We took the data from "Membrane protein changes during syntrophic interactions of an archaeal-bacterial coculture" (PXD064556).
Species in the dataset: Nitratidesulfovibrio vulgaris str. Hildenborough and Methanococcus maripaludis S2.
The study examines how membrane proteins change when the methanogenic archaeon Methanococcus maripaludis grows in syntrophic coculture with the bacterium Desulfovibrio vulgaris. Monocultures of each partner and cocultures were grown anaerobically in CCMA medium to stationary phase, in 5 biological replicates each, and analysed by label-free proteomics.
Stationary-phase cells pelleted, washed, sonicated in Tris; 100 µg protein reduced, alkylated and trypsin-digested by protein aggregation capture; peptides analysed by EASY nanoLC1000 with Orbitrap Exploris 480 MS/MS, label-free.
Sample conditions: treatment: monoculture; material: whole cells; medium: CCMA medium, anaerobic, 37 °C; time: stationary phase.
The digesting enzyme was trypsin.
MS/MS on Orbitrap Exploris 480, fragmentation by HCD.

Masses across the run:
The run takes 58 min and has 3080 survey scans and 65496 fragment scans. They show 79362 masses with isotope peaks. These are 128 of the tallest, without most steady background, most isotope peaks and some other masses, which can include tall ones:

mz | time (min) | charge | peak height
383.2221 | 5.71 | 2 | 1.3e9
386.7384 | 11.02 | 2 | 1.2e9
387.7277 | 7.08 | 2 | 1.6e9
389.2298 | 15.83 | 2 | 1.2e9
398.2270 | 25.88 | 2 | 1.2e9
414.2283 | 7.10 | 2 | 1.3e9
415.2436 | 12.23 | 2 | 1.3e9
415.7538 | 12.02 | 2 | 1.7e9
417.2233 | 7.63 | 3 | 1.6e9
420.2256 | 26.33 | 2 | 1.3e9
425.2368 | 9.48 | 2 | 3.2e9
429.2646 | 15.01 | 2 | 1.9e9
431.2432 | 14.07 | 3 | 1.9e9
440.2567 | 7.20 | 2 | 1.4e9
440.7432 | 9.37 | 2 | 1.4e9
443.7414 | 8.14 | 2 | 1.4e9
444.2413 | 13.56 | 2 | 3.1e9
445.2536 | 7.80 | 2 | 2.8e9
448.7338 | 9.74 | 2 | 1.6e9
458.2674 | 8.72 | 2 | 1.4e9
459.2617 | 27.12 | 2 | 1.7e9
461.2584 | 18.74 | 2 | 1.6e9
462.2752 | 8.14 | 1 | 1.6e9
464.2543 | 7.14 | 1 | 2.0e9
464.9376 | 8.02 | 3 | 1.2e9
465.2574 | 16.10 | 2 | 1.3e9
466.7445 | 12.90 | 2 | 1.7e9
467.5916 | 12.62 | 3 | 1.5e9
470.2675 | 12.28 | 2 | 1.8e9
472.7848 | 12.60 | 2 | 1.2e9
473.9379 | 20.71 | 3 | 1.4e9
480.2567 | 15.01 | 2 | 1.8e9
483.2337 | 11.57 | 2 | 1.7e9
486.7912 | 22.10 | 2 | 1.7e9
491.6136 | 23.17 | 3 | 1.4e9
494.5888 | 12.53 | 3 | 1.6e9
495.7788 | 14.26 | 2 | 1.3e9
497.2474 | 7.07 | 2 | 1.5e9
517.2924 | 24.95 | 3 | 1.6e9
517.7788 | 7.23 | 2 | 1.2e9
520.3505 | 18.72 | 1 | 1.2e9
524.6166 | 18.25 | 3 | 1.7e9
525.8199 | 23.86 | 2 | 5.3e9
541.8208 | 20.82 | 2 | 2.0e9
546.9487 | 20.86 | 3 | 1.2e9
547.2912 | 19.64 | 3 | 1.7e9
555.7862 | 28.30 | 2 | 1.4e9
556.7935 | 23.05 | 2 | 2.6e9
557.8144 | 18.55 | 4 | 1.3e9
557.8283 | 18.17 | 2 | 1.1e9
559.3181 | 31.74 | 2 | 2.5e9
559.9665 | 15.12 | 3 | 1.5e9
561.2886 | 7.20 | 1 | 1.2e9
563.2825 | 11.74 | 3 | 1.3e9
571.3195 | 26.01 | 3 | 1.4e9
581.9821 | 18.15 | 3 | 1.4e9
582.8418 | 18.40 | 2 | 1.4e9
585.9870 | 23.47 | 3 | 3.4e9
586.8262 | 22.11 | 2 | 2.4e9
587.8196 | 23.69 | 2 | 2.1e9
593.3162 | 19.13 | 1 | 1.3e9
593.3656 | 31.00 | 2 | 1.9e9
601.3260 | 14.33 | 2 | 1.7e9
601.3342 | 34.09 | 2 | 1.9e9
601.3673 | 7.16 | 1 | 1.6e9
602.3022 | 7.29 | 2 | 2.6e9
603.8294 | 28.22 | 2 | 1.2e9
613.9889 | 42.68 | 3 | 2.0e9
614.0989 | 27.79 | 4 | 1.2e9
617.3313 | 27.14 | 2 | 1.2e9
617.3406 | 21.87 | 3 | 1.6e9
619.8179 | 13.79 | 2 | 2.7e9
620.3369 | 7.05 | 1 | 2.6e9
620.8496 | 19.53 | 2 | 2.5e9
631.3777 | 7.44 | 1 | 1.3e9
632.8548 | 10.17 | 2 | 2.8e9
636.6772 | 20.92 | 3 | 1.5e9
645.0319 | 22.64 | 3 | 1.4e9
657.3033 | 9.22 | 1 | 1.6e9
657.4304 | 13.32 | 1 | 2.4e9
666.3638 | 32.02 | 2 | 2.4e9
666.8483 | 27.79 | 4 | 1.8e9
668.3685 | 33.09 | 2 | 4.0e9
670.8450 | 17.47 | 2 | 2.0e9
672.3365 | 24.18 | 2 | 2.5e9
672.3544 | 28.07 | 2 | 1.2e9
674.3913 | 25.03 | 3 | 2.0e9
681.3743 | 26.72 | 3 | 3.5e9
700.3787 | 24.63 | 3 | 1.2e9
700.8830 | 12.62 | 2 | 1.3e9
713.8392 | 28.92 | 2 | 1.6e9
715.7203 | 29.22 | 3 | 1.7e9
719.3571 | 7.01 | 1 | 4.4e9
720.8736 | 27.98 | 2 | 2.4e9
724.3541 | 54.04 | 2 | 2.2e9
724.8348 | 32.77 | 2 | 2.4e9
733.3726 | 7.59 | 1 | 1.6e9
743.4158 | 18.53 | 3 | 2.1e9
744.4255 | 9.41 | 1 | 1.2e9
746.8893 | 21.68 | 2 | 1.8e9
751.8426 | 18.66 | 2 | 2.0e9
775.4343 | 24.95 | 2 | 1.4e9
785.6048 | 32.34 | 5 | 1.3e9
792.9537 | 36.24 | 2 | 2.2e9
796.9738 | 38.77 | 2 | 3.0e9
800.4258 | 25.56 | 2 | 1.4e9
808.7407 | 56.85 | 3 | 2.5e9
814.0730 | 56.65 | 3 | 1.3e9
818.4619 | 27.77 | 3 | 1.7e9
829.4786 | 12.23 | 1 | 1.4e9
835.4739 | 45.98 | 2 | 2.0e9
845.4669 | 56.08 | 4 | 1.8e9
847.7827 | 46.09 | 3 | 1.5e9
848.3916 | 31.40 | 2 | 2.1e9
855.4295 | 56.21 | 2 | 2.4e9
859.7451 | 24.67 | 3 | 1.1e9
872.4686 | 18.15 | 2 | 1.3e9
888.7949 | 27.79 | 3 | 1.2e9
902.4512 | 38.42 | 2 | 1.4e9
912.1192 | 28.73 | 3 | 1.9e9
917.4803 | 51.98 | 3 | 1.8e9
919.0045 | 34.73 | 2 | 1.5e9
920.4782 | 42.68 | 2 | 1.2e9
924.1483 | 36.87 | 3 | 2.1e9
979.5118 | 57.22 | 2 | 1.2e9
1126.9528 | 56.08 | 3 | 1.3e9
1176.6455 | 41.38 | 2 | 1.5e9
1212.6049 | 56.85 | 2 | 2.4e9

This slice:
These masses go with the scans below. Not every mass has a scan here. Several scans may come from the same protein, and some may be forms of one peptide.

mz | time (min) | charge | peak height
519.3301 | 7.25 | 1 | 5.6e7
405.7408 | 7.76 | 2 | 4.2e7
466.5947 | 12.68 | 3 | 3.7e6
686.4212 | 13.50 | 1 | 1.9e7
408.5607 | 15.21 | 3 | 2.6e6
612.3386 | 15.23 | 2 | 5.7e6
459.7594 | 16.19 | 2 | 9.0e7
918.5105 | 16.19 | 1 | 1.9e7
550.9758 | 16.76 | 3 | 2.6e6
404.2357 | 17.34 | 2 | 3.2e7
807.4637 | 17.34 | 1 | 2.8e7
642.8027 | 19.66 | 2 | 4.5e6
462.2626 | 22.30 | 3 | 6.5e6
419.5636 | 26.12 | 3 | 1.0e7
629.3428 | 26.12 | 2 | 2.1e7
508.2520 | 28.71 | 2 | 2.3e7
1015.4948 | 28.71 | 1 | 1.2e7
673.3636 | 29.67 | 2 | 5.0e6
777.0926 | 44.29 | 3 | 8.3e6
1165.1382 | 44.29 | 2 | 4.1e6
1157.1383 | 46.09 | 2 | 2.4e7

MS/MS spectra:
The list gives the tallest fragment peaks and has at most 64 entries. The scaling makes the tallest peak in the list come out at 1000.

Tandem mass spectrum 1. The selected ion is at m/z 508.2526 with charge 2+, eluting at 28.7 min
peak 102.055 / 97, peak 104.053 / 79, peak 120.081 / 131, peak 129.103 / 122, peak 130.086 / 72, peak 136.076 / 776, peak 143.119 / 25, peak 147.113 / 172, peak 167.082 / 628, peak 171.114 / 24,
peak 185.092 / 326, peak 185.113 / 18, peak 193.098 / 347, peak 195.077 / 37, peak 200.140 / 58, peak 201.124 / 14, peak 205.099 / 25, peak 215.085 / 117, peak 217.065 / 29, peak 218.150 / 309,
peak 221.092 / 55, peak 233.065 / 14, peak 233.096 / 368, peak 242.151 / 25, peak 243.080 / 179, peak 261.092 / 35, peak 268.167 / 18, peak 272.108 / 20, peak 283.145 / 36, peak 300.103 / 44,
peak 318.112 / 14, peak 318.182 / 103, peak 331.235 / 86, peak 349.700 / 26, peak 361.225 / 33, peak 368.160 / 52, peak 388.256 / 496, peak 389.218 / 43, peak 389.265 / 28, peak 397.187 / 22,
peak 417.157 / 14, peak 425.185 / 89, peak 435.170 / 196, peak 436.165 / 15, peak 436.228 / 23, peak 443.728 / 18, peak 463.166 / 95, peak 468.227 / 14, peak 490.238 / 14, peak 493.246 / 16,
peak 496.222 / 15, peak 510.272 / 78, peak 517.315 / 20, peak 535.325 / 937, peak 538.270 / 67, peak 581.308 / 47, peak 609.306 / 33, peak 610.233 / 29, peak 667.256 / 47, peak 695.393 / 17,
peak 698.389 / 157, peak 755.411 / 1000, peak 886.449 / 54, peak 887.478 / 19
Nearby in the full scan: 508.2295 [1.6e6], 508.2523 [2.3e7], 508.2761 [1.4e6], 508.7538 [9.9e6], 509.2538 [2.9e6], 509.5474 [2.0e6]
Marked peaks: y7 755.411; y5 535.325; immonium Y 136.076; y4 388.256; a2 233.096; int(GY-28) 193.098; y2 218.150; b2-18 243.080; y1 147.113; y6 698.389; immonium F 120.081; y1-18 129.103; int(FGL) 318.182; a1 102.055; b4-18 463.166; int(GYFG) 425.185; y3 331.235; immonium M 104.053; y1-17 130.086; y2-18 200.140; int(GY) 221.092; y8 886.449; int(GYF) 368.160; b6-18 667.256; b3-18 300.103; int(FGLA) 389.218; b2 261.092; b5-18 610.233; y6(2+) 349.700; int(GL-28) 143.119; int(GLA) 242.151; int(FG) 205.099; int(GL) 171.114; y5(2+) 268.167; y8(2+) 443.728; y2-17 201.124; b3 318.112
Leading candidate: EMGYFGLAK
Confidence: almost certain, 99%
Alternatives: nothing close

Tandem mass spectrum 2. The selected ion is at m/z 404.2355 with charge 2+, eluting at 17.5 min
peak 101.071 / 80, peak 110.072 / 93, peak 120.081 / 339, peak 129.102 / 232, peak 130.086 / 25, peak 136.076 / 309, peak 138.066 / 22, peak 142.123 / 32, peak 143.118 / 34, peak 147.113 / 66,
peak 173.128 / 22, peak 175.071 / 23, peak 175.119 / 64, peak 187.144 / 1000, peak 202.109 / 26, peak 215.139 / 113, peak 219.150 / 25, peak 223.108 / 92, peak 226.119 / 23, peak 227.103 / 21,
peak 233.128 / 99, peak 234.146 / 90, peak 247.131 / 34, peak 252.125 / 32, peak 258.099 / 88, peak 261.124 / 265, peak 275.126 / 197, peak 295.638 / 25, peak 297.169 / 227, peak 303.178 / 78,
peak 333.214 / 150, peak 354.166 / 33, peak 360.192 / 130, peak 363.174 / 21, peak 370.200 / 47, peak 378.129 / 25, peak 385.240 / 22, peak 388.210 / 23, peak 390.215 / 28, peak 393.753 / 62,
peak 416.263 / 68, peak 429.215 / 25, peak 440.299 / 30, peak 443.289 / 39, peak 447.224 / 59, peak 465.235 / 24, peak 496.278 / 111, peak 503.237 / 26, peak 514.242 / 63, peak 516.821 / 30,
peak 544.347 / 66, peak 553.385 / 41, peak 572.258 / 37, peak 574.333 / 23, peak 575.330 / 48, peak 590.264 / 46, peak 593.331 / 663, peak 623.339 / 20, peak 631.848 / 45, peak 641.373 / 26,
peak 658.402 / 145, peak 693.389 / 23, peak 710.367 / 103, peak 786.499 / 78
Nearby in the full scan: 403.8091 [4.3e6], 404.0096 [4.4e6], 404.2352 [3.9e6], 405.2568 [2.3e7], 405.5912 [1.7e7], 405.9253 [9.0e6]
Marked peaks: a2 187.144; y5 593.331; immonium Y 136.076; int(PY) 261.124; y1-18 129.102; y5(2+) 297.169; y3 333.214; int(PYV) 360.192; b2 215.139; y4 496.278; int(PY-28) 233.128; y2 234.146; y1 147.113; int(PYVS) 447.224; y1-17 130.086
Leading candidate: TIPYVSK
Confidence: almost certain, 98%
Alternatives: nothing close
Probably co-isolated: HHIDSYDDFVKNKIQR/5 at m/z 403.81, with y1 175.119; b2 275.126; y2 303.178; b3 388.210; y3 416.263; b4 503.237; y5 658.402; y6 786.499

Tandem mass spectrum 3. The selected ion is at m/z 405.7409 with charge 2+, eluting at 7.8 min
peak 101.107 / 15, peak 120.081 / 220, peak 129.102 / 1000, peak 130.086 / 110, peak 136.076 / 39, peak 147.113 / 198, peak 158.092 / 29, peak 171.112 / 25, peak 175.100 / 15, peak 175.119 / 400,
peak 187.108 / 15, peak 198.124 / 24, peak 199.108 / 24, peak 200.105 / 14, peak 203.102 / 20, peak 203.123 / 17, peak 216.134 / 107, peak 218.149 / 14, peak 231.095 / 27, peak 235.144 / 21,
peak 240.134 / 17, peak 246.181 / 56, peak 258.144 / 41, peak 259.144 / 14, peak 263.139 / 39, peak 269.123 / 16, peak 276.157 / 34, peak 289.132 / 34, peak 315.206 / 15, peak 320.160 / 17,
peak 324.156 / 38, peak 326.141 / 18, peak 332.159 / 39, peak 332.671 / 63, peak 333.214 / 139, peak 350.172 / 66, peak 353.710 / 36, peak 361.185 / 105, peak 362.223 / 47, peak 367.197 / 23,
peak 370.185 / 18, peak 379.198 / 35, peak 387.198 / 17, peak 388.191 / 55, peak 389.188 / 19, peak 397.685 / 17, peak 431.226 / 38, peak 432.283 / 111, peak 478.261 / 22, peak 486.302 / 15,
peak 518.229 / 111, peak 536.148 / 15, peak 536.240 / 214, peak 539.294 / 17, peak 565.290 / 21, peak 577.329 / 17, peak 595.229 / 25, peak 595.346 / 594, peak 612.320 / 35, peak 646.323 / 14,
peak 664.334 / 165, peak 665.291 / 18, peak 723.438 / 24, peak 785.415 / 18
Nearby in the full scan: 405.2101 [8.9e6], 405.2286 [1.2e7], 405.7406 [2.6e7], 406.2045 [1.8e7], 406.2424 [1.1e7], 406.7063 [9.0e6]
Marked peaks: y1-18 129.102; y5 595.346; y1 147.113; y3 333.214; y4 432.283; y1-17 130.086; b2 216.134; b3-18 361.185; int(YVS) 350.172; y2 246.181; y6(2+) 362.223; int(YVS-18) 332.159; immonium Y 136.076; y6-17(2+) 353.710; b3 379.198; b2-18 198.124; y6 723.438; b2-17 199.108; b4 478.261; y5-18 577.329; y3-18 315.206; immonium K 101.107
Leading candidate: SKYVSVK
Confidence: almost certain, 99%
Alternatives: nothing close

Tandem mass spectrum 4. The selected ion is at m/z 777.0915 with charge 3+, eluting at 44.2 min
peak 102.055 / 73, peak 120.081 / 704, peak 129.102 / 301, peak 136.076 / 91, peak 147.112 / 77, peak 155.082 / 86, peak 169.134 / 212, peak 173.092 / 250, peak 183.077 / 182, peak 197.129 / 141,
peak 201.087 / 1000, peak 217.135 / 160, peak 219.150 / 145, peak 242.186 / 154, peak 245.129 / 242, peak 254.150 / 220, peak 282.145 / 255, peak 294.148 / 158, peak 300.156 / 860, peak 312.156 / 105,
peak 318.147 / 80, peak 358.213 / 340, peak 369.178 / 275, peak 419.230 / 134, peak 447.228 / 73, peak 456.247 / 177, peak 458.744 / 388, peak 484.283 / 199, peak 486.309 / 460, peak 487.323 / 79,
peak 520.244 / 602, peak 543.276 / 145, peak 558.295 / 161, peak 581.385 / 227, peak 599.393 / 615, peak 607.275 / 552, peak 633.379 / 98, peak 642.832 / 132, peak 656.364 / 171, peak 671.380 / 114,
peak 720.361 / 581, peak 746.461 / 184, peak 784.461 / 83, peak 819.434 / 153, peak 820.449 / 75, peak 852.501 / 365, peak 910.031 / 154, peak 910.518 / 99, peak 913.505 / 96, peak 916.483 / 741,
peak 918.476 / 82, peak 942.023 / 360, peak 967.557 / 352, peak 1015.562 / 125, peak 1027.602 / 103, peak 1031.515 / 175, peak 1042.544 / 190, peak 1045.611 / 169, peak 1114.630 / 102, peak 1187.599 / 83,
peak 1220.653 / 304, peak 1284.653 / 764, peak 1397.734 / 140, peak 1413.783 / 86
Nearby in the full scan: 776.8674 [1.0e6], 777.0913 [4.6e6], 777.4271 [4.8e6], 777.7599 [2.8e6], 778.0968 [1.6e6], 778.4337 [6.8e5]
Marked peaks: b2 201.087; b3 300.156; y12 1284.653; y8 916.483; immonium F 120.081; int(PFLKL) 599.393; y4 520.244; y6 720.361; y5 607.275; int(PFLK) 486.309; y8(2+) 458.744; y17(2+) 942.023; int(PFL) 358.213; y12-64 1220.653; y1-18 129.102; int(PGVD) 369.178; b3-18 282.145; a2 173.092; int(FP) 245.129; int(PGV) 254.150; int(PV-28) 169.134; b2-18 183.077; y4-64 456.247; y9 1031.515; y6-64 656.364; b9 1045.611; int(FP-28) 217.135; y2 294.148; int(LK) 242.186; y7 819.434; y5-64 543.276; int(PV) 197.129; y13 1397.734; a4 419.230; y12(2+) 642.832; y18(2+) 1015.562; int(VDP) 312.156; b9-18 1027.602; b13 1413.783; int(PG) 155.082; y11 1187.599; y1 147.112; b4 447.228; a1 102.055
Leading candidate: EAVFPFLKLPGVDPVLSPEM[+15.9949]K
Confidence: almost certain, 99%
Alternatives: nothing close

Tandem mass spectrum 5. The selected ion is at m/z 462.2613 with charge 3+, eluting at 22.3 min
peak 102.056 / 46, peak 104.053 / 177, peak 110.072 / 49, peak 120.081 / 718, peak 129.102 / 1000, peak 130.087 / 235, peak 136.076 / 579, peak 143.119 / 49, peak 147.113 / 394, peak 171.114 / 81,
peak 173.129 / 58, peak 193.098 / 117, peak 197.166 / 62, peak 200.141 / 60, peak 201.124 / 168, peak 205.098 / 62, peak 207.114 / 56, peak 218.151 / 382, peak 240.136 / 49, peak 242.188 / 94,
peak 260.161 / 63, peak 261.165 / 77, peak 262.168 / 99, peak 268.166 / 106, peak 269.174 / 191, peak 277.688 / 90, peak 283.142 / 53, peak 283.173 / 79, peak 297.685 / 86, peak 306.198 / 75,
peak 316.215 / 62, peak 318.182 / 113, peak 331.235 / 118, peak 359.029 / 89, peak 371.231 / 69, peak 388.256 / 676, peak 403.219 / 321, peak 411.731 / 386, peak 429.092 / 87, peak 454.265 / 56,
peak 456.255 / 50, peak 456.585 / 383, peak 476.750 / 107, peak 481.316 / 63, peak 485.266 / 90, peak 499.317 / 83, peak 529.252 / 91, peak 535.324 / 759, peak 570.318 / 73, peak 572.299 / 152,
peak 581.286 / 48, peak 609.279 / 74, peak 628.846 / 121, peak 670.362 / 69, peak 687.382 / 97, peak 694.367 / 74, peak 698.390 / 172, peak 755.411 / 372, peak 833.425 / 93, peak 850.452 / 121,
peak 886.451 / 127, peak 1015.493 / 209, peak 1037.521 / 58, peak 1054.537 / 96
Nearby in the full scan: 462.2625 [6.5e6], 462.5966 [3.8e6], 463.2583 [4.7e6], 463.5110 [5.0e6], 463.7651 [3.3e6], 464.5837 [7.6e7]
Against scan 1, this peptide measures about 369.27 Da heavier. The peaks in common include scan 1's y2, y3, y4, y5, y5(2+), y6, y7 and y8. Shifted by that mass: that scan's b3 to 687.382 (b6 here).
Marked peaks: y1-18 129.102; y5 535.324; immonium F 120.081; y4 388.256; immonium Y 136.076; y1 147.113; parent-17(3+) 456.585; y2 218.151; y7 755.411; y1-17 130.087; y9 1015.493; immonium M 104.053; y6 698.390; y2-17 201.124; y10(2+) 572.299; y8 886.451; y11(2+) 628.846; b7 850.452; y3 331.235; int(FGL) 318.182; y5(2+) 268.166; b6 687.382; b9 1054.537; b2 242.188; b7-17 833.425; int(GL) 171.114; y4-17 371.231; b6-17 670.362; b4-18 481.316; int(FG) 205.098; y2-18 200.141; b9-17 1037.521; parent-18(3+) 456.255; int(GL-28) 143.119; immonium E 102.056
Leading candidate: KLKEMGYFGLAK
Confidence: almost certain, 99%
Alternatives: nothing close

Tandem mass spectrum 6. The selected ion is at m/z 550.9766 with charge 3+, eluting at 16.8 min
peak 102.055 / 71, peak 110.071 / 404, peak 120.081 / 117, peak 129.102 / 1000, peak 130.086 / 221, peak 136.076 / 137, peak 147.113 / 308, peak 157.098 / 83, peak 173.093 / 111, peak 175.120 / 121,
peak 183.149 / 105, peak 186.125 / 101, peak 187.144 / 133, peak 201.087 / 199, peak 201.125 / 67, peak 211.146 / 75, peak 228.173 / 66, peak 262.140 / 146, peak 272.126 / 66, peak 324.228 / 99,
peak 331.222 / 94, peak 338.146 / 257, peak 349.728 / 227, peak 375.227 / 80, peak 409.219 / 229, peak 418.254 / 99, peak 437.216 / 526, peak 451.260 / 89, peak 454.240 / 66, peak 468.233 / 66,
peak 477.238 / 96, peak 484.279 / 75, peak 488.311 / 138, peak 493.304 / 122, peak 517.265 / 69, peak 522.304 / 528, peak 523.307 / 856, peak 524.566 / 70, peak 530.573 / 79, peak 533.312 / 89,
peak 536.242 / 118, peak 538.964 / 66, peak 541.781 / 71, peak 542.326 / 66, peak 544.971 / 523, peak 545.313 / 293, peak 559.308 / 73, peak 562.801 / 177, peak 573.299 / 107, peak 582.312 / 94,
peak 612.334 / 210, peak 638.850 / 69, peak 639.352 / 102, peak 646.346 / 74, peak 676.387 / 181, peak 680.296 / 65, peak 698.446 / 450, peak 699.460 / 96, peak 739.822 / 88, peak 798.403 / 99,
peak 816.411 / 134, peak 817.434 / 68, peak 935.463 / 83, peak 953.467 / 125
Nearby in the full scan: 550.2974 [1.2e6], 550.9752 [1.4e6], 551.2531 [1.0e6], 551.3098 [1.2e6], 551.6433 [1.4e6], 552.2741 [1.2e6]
Marked peaks: y1-18 129.102; parent-18(3+) 544.971; y6 698.446; immonium H 110.071; y1 147.113; y6(2+) 349.728; y1-17 130.086; y11(2+) 612.334; b2 201.087; y12(2+) 676.387; y10(2+) 562.801; y2 262.140; y4 488.311; b8 816.411; b9 953.467; a2 173.093; b11-18(2+) 573.299; int(PI-28) 183.149; b12(2+)+i 639.352; y7(2+) 418.254; int(PIL) 324.228; b8-18 798.403; b9(2+) 477.238; b11(2+) 582.312; y12(3+) 451.260; b9-18 935.463; y3 375.227; int(PI) 211.146; y13(3+) 484.279; a1 102.055; b12(2+) 638.850; int(VK) 228.173; b9-18(2+) 468.233
Leading candidate: EAVKVSSDHPILIDK
Confidence: almost certain, 99%
Alternatives: nothing close

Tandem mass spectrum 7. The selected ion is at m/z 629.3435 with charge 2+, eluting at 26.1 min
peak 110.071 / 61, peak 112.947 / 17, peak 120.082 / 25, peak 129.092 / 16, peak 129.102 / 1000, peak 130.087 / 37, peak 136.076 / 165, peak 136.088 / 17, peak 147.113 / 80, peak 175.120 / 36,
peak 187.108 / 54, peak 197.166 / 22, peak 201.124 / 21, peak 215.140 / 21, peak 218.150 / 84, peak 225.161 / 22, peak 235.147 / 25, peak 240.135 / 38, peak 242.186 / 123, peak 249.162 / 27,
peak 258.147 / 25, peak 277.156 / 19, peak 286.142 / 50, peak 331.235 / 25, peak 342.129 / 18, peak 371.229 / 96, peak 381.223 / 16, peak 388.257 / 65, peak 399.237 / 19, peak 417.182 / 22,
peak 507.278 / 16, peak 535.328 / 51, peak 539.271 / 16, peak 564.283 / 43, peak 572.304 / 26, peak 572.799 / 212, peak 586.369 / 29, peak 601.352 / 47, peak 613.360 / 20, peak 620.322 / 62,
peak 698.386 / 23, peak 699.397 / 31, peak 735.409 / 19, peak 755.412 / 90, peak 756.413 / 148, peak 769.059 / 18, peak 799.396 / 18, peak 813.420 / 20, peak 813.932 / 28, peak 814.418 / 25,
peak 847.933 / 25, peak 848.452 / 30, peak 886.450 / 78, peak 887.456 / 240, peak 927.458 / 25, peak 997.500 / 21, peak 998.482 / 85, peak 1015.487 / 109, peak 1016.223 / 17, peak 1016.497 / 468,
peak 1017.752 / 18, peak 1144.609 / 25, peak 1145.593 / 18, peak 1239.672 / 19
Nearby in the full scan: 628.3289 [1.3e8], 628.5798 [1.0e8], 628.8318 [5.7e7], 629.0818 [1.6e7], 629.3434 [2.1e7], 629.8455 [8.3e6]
Marked peaks: y1-18 129.102; y9+i 1016.497; y8+i 887.456; immonium Y 136.076; y7+i 756.413; b2 242.186; y9 1015.487; b3 371.229; y7 755.412; y9-17 998.482; y2 218.150; y1 147.113; y8 886.450; y4 388.257; parent-17(2+) 620.322; y5 535.328; y1-17 130.087; y10(2+) 572.304; immonium F 120.082; y3 331.235; y6 698.386; b2-17 225.161; y2-17 201.124
Leading candidate: LKEMGYFGLAK as its M+1 isotope
Confidence: almost certain, 99%
Alternatives: nothing close

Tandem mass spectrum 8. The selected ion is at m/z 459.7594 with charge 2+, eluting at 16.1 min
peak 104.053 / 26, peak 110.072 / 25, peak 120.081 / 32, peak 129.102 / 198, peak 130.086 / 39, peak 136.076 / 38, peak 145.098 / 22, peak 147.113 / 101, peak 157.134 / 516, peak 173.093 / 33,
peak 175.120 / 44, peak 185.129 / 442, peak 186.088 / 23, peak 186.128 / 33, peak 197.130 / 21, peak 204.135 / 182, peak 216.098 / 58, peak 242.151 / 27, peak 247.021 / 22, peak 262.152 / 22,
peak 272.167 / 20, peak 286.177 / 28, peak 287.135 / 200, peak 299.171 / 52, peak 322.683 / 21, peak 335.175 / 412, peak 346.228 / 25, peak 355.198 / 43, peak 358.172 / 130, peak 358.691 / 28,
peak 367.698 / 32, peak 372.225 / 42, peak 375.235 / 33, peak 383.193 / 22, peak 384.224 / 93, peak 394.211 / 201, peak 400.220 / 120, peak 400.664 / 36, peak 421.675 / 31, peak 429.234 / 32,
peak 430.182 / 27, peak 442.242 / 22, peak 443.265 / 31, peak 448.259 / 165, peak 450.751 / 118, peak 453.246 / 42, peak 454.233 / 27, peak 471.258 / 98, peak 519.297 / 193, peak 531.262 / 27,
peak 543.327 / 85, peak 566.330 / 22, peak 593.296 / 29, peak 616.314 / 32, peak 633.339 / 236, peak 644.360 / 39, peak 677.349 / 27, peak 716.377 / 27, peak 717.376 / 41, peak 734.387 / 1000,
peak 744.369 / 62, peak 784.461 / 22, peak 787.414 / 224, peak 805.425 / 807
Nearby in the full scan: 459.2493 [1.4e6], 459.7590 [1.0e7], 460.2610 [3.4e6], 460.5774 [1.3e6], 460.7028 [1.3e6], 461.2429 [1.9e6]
Marked peaks: y7 734.387; y8 805.425; a2 157.134; b2 185.129; y3 335.175; y6 633.339; y8-18 787.414; y8-18(2+) 394.211; int(ATN) 287.135; y1-18 129.102; y5 519.297; y2 204.135; y4 448.259; int(ATNA) 358.172; b4 400.220; parent-18(2+) 450.751; y1 147.113; b5 471.258; int(TN) 216.098; int(NAI) 299.171; a4 372.225; b5-18 453.246; y1-17 130.086; int(AT) 173.093; y7(2+) 367.698; y6-17 616.314; a5 443.265; b3 286.177; y7-18(2+) 358.691; b5-17 454.233; y7-18 716.377; immonium M 104.053; int(NA) 186.088; b4-17 383.193; int(AT-28) 145.098; b6-18 566.330
Leading candidate: IATNAIMGK
Confidence: almost certain, 99%
Alternatives: nothing close

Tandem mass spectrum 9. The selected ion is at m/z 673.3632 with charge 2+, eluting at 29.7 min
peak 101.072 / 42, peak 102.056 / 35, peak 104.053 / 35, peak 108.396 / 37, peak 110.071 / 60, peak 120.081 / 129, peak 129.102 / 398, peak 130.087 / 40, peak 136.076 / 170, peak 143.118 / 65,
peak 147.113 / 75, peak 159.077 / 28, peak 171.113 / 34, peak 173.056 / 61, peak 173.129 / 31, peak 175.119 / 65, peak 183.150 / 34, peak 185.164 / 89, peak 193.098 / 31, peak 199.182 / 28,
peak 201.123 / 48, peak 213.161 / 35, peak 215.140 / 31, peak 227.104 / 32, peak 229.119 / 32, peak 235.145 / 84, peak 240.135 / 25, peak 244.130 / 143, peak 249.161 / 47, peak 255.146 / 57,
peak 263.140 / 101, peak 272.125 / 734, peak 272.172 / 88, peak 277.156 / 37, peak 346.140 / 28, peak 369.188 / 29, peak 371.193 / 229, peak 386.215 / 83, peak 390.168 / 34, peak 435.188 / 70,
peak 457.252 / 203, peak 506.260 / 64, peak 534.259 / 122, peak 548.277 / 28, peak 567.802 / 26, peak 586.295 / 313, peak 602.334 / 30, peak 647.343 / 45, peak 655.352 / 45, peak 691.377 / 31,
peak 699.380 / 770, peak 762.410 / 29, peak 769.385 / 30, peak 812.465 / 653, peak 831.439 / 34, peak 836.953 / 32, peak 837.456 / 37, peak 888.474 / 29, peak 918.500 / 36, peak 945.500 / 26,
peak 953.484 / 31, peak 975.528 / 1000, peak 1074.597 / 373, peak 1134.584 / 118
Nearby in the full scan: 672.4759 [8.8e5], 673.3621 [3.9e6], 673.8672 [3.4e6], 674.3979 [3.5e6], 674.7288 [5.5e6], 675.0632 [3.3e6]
Marked peaks: y8 975.528; y6 699.380; b3 272.125; y7 812.465; y9 1074.597; y5 586.295; b4 371.193; y4 457.252; immonium Y 136.076; a3 244.130; b5 534.259; int(VY) 263.140; y2 272.172; int(VY-28) 235.145; y3 386.215; y1 175.119; a5 506.260; b2 173.056; y2-17 255.146; int(YI-28) 249.161; b6 647.343; int(YI) 277.156; immonium E 102.056; y3-17 369.188
Leading candidate: DGVVYIIEANPR
Confidence: almost certain, 99%
Alternatives: nothing close

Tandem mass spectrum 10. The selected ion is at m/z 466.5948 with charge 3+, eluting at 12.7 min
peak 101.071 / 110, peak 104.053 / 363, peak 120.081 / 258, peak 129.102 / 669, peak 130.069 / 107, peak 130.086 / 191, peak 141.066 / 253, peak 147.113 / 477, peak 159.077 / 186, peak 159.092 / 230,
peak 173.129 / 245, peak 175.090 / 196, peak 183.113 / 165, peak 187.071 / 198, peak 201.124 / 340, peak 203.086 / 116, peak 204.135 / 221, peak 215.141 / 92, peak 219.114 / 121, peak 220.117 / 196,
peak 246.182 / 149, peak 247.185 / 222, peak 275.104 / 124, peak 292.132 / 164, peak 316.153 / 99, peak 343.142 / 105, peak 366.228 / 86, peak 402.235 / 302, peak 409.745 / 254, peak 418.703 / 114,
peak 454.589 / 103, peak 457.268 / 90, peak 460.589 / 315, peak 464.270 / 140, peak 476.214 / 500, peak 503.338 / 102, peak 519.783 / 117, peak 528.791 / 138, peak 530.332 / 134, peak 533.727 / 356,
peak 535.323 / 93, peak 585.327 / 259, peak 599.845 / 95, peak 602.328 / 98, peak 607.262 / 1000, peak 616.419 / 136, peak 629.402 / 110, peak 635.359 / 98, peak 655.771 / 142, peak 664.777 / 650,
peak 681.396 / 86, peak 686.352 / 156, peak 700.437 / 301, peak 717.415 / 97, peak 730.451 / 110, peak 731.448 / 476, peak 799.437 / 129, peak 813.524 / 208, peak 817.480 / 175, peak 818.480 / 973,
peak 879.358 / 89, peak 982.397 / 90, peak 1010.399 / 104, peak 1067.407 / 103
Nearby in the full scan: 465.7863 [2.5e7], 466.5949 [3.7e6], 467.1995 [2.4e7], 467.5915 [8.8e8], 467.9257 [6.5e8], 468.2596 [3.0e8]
Marked peaks: y1-18 129.102; y1 147.113; a2 201.124; parent-18(3+) 460.589; y1-17 130.086; y6 686.352; y8(2+) 464.270; y9(2+) 528.791; y7 799.437; y9-18(2+) 519.783
Leading candidate: EVIEKIAEHTTK
Confidence: highly likely, 95%
Alternatives: nothing close
Probably co-isolated: MAEGAQLAVKPSAK/3 at m/z 467.59, with b2 203.086; y4 402.235; y5 530.332; y6 629.402; y7 700.437; y8 813.524

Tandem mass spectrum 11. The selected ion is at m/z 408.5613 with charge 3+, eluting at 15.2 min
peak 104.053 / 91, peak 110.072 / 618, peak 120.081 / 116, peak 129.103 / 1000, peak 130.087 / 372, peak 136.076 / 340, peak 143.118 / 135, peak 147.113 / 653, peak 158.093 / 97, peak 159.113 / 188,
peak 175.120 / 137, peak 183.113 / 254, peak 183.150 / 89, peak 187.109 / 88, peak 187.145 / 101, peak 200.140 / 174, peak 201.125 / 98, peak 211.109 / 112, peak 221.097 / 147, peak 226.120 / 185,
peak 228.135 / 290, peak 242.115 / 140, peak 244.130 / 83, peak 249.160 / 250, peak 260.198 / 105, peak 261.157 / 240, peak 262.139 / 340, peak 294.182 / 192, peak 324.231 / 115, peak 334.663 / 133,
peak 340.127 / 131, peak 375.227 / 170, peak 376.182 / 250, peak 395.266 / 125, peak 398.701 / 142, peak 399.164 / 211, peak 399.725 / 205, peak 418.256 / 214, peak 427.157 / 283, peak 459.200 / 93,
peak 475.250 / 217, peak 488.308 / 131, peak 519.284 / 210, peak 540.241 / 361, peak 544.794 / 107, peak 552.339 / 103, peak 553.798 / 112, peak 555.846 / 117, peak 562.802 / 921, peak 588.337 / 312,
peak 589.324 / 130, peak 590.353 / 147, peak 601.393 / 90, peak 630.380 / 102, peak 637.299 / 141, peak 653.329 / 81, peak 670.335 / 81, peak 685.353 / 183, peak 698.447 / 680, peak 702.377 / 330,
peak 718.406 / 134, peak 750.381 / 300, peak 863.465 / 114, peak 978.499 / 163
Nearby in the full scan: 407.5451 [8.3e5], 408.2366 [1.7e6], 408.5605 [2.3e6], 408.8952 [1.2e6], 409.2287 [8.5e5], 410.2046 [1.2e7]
Relative to scan 6, the neutral mass is about 427.25 Da lighter. Recurring here: scan 6's y1, y2, y3, y4, y6, y7(2+) and y10(2+).
Marked peaks: y1-18 129.103; y10(2+) 562.802; y6 698.447; y1 147.113; immonium H 110.072; y1-17 130.087; y2 262.139; int(SSDH) 427.157; y7(2+) 418.256; y9(2+) 519.284; a2 159.113; y3 375.227; int(SDH) 340.127; y4 488.308; int(PIL) 324.231; y10-18(2+) 553.798; int(PILID) 552.339; y5 601.393; b2 187.109; y2-18 244.130
Leading candidate: VSSDHPILIDK
Confidence: almost certain, 99%
Alternatives: nothing close

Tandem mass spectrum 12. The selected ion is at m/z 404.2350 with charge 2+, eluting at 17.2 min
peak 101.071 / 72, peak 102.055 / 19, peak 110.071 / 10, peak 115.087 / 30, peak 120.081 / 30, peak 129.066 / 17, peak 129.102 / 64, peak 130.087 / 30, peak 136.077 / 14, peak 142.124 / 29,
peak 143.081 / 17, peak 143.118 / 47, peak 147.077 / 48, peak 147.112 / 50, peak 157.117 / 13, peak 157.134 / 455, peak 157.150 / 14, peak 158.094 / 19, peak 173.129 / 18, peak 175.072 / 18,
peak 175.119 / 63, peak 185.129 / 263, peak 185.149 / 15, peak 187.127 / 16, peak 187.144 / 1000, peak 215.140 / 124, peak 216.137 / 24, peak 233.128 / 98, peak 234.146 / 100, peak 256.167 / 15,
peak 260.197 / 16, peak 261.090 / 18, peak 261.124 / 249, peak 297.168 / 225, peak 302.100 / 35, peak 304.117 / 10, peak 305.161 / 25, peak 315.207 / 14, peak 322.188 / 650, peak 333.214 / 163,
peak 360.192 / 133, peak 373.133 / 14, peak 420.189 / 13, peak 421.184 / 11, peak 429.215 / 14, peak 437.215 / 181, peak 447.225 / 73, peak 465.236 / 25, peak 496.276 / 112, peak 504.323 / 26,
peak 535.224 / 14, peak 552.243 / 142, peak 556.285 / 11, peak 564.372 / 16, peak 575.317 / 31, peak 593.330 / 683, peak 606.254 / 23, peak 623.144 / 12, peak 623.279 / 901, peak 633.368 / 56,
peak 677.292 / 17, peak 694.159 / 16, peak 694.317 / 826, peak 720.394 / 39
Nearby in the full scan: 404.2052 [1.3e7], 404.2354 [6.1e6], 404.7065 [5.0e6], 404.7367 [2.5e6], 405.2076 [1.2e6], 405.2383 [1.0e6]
The same precursor as scan 2 and at about the same time. The peaks in common include that scan's b2, y1, y2, y3, y4, y5 and y5(2+).
Marked peaks: a2 187.144; y5 593.330; y5(2+) 297.168; y3 333.214; int(PYV) 360.192; b2 215.140; y4 496.276; y2 234.146; int(PYVS) 447.225; y1-18 129.102; y1 147.112; y5-18 575.317; y1-17 130.087; y2-18 216.137; y3-18 315.207; immonium Y 136.077
Leading candidate: TIPYVSK
Confidence: almost certain, 99%
Alternatives: nothing close
Probably co-isolated: LAADDFR/2 at m/z 404.21, with y1 175.119; b2 185.129; b3 256.167; y2 322.188; y3 437.215; y4 552.243; y5 623.279; y6 694.317

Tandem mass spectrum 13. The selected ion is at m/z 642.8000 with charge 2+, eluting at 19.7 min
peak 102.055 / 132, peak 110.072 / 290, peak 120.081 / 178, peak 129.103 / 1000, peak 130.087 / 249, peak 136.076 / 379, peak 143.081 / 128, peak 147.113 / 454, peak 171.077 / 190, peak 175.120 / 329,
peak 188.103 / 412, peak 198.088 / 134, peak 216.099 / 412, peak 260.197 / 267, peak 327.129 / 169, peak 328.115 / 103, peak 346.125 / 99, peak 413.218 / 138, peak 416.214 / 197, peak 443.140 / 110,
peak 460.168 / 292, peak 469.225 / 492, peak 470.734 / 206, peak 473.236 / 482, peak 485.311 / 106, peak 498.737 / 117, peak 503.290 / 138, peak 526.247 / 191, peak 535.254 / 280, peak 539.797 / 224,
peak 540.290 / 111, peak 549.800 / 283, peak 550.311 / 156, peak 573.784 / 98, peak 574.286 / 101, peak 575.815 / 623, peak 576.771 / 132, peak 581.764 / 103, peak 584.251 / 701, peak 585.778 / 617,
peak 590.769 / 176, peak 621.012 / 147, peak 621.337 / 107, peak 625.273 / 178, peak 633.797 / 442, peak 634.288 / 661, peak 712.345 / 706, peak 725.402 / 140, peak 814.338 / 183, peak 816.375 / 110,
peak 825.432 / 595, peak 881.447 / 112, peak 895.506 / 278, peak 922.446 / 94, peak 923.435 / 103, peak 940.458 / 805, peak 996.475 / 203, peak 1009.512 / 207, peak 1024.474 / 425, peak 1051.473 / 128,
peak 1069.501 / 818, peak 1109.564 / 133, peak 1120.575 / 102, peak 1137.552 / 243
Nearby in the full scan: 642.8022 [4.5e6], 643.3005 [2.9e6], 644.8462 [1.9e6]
Marked peaks: y8 1069.501; y7 940.458; y5 712.345; y4 584.251; parent-17(2+) 634.288; y9(2+) 585.778; y6 825.432; y3 469.225; parent-18(2+) 633.797; b2 216.099; a2 188.103; immonium Y 136.076; y1 175.120; b4 460.168; y8(2+) 535.254; y7(2+) 470.734; y8-18(2+) 526.247; b3-18 327.129; y6(2+) 413.218; b2-18 198.088; immonium E 102.055; y9-18(2+) 576.771; b4-17 443.140; b7 816.375; b3-17 328.115; y7-17 923.435; int(TED) 346.125; y7-18 922.446
Leading candidate: NTEDLKDYMR
Confidence: almost certain, 99%
Alternatives: nothing close

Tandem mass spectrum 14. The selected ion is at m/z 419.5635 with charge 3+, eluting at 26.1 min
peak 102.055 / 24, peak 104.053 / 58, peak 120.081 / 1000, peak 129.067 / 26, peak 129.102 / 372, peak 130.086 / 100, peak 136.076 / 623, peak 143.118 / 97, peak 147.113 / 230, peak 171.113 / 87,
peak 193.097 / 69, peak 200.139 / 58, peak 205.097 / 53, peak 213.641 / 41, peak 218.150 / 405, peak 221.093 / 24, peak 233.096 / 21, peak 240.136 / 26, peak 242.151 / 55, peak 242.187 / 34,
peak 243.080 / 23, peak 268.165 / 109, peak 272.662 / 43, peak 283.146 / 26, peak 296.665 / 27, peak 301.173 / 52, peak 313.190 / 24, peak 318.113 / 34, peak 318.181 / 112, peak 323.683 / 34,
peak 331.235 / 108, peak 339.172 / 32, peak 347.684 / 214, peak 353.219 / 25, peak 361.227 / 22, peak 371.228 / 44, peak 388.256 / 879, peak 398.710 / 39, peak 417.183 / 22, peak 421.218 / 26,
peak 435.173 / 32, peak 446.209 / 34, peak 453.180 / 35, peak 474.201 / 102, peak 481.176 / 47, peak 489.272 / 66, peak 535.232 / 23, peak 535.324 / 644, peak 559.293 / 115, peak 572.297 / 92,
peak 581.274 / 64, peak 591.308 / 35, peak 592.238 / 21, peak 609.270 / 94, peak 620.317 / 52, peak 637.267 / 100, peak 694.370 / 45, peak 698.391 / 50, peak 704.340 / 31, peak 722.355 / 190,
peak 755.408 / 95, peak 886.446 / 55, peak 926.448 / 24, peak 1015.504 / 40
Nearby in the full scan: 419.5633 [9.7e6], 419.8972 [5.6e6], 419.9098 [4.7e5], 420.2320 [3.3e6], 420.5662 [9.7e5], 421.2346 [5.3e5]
Relative to scan 5, this peptide measures about 128.09 Da lighter. Shared peaks include that scan's y4, y5, y5(2+), y6, y7, y8, y9 and y10(2+). Shifted by that mass: scan 5's b6 to 559.293 (b5 here), b7 to 722.355 (b6 here), b9 to 926.448 (b8 here).
Marked peaks: immonium F 120.081; y4 388.256; y5 535.324; immonium Y 136.076; y2 218.150; y1-18 129.102; y1 147.113; b6 722.355; b5 559.293; int(FGL) 318.181; y5(2+) 268.165; y3 331.235; y1-17 130.086; int(GL-28) 143.118; y7 755.408; y10(2+) 572.297; int(GL) 171.113; int(GY-28) 193.097; y2-18 200.139; immonium M 104.053; int(GLA) 242.151; y8 886.446; int(FG) 205.097; y6 698.391; int(EMGY) 481.176; b3 371.228; y9 1015.504; int(KEMG) 446.209; int(EMG) 318.113; b2 242.187; y9(3+) 339.172; b6-18 704.340; b3-18 353.219; int(GY) 221.093; b8 926.448; immonium E 102.055
Leading candidate: LKEMGYFGLAK
Confidence: almost certain, 99%
Alternatives: nothing close

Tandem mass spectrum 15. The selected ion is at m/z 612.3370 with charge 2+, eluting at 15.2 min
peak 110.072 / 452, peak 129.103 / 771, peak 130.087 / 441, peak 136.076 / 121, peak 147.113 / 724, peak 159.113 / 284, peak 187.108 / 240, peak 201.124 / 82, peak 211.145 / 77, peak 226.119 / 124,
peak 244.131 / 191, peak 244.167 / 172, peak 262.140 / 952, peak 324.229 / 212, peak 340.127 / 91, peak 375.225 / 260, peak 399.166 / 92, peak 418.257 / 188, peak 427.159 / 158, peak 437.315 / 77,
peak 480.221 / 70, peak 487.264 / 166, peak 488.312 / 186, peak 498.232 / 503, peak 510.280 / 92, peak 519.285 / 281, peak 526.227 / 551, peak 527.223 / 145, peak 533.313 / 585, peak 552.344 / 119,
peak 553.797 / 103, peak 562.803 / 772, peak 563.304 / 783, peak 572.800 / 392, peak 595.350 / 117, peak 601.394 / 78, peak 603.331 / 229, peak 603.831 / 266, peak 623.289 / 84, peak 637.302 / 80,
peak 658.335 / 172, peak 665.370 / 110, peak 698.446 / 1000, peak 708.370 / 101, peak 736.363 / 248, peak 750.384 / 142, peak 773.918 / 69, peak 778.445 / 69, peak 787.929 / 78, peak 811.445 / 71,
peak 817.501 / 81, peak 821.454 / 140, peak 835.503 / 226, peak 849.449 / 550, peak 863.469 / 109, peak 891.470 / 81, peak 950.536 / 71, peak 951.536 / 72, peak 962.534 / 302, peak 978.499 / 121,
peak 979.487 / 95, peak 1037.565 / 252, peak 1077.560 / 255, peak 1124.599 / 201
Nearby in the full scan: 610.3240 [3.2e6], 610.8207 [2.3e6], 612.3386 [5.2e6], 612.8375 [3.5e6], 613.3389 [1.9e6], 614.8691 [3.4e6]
Same neutral mass as scan 11, in a different charge state and at about the same time. Shared peaks include that scan's y2, y3, y4, y5, y6, y7(2+), y9(2+) and y10(2+).
Marked peaks: y6 698.446; y2 262.140; y10(2+)+i 563.304; y10(2+) 562.803; y1-18 129.103; y1 147.113; b5 526.227; b8 849.449; a5 498.232; immonium H 110.072; y1-17 130.087; b9 962.534; a2 159.113; y9(2+) 519.285; parent-18(2+)+i 603.831; y3 375.225; b10 1077.560; y9 1037.565; b7 736.363; b2 187.108; parent-18(2+) 603.331; y7 835.503; int(PIL) 324.229; y10 1124.599; y2-18 244.131; y7(2+) 418.257; y4 488.312; int(SSDH) 427.159; a8 821.454; int(PILID) 552.344; y10-18(2+) 553.797; a7 708.370; y9-18(2+) 510.280; int(SDH) 340.127; y7-18 817.501; y5 601.394; int(PI) 211.145; int(PILI) 437.315; y8+i 951.536; y8 950.536
Leading candidate: VSSDHPILIDK
Confidence: almost certain, 99%
Alternatives: nothing close

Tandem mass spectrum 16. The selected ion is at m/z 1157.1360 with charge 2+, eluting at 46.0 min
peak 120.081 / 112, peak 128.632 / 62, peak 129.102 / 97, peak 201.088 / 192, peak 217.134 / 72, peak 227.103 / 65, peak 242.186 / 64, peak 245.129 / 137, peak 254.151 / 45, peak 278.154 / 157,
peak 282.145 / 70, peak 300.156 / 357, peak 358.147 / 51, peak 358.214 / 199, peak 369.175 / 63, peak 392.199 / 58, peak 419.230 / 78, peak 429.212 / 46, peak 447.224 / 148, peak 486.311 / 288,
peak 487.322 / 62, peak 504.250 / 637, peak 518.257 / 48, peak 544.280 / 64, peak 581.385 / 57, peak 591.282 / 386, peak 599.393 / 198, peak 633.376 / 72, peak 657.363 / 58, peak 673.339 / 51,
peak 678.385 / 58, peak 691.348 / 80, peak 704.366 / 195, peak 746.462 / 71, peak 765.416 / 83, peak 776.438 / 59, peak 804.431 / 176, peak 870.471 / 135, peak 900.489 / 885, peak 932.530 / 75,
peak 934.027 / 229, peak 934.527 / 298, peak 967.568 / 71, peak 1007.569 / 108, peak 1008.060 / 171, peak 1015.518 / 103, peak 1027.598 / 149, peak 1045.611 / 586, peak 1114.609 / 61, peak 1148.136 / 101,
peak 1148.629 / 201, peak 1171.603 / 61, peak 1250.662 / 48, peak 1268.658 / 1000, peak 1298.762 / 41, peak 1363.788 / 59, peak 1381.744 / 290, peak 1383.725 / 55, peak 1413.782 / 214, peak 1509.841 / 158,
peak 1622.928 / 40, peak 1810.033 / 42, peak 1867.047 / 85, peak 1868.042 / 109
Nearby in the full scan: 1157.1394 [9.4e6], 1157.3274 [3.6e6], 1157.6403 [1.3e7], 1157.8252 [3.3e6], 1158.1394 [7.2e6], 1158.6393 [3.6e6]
Relative to scan 4, the neutral mass is about 16.00 Da lighter. Recurring here: that scan's b2, b3, b4, b9 and b13. Shifted by that mass: that scan's y2 to 278.154, y4 to 504.250, y5 to 591.282, y6 to 704.366, y8 to 900.489.
Marked peaks: y12 1268.658; y8 900.489; y4 504.250; b9 1045.611; y5 591.282; b3 300.156; y17(2+)+i 934.527; y13 1381.744; int(PFLK) 486.311; y17(2+) 934.027; b13 1413.782; parent-17(2+) 1148.629; int(PFL) 358.214; int(PFLKL) 599.393; y6 704.366; b2 201.088; b7 804.431; y14 1509.841; y2 278.154; b9-18 1027.598; b4 447.224; int(FP) 245.129; immonium F 120.081; y17+i 1868.042; y18(2+) 1007.569; y9 1015.518; parent-18(2+) 1148.136; y1-18 129.102; y17 1867.047; b6 691.348; a4 419.230; b8 932.530; int(FP-28) 217.134; b3-18 282.145; int(PE) 227.103; int(LK) 242.186; b5 544.280; int(PGVD) 369.175; y11 1171.603; a7 776.438; int(FPF) 392.199; int(PEM) 358.147; b6-18 673.339; b4-18 429.212; int(PGV) 254.151; b17 1810.033; b12 1298.762; y15 1622.928
Leading candidate: EAVFPFLKLPGVDPVLSPEMK
Confidence: almost certain, 99%
Alternatives: nothing close

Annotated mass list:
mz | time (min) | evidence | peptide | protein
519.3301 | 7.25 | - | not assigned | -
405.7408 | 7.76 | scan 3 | SKYVSVK | carB
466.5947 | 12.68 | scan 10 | EVIEKIAEHTTK | carB
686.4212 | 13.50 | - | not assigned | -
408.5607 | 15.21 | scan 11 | VSSDHPILIDK | carB
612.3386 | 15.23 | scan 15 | VSSDHPILIDK | carB
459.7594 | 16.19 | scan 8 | IATNAIMGK | carB
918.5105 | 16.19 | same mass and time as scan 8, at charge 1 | IATNAIMGK | carB
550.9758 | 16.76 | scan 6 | EAVKVSSDHPILIDK | carB
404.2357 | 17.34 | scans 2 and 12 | TIPYVSK | carB
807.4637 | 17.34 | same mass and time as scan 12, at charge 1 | TIPYVSK | carB
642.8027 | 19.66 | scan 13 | NTEDLKDYMR | carB
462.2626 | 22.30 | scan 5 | KLKEMGYFGLAK | carB
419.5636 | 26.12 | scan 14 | LKEMGYFGLAK | carB
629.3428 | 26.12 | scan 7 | LKEMGYFGLAK as its M+1 isotope | carB
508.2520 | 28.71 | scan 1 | EMGYFGLAK | carB
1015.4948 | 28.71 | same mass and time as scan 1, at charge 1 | EMGYFGLAK | carB
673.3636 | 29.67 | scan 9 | DGVVYIIEANPR | carB
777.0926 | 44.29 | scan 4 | EAVFPFLKLPGVDPVLSPEM[+15.9949]K | carB
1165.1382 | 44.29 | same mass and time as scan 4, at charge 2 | EAVFPFLKLPGVDPVLSPEM[+15.9949]K | carB
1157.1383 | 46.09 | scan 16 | EAVFPFLKLPGVDPVLSPEMK | carB

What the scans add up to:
- Scans 1, 2, 3, 4, 5, 6, 7, 8, 9, 10, 11, 12, 13, 14, 15 and 16: 12 peptides of Carbamoyl phosphate synthase large chain (carB, Q6LYH8). These scans cover residues 738-762, 812-823, 842-853, 857-863 and 872-920 of its 1081 residues.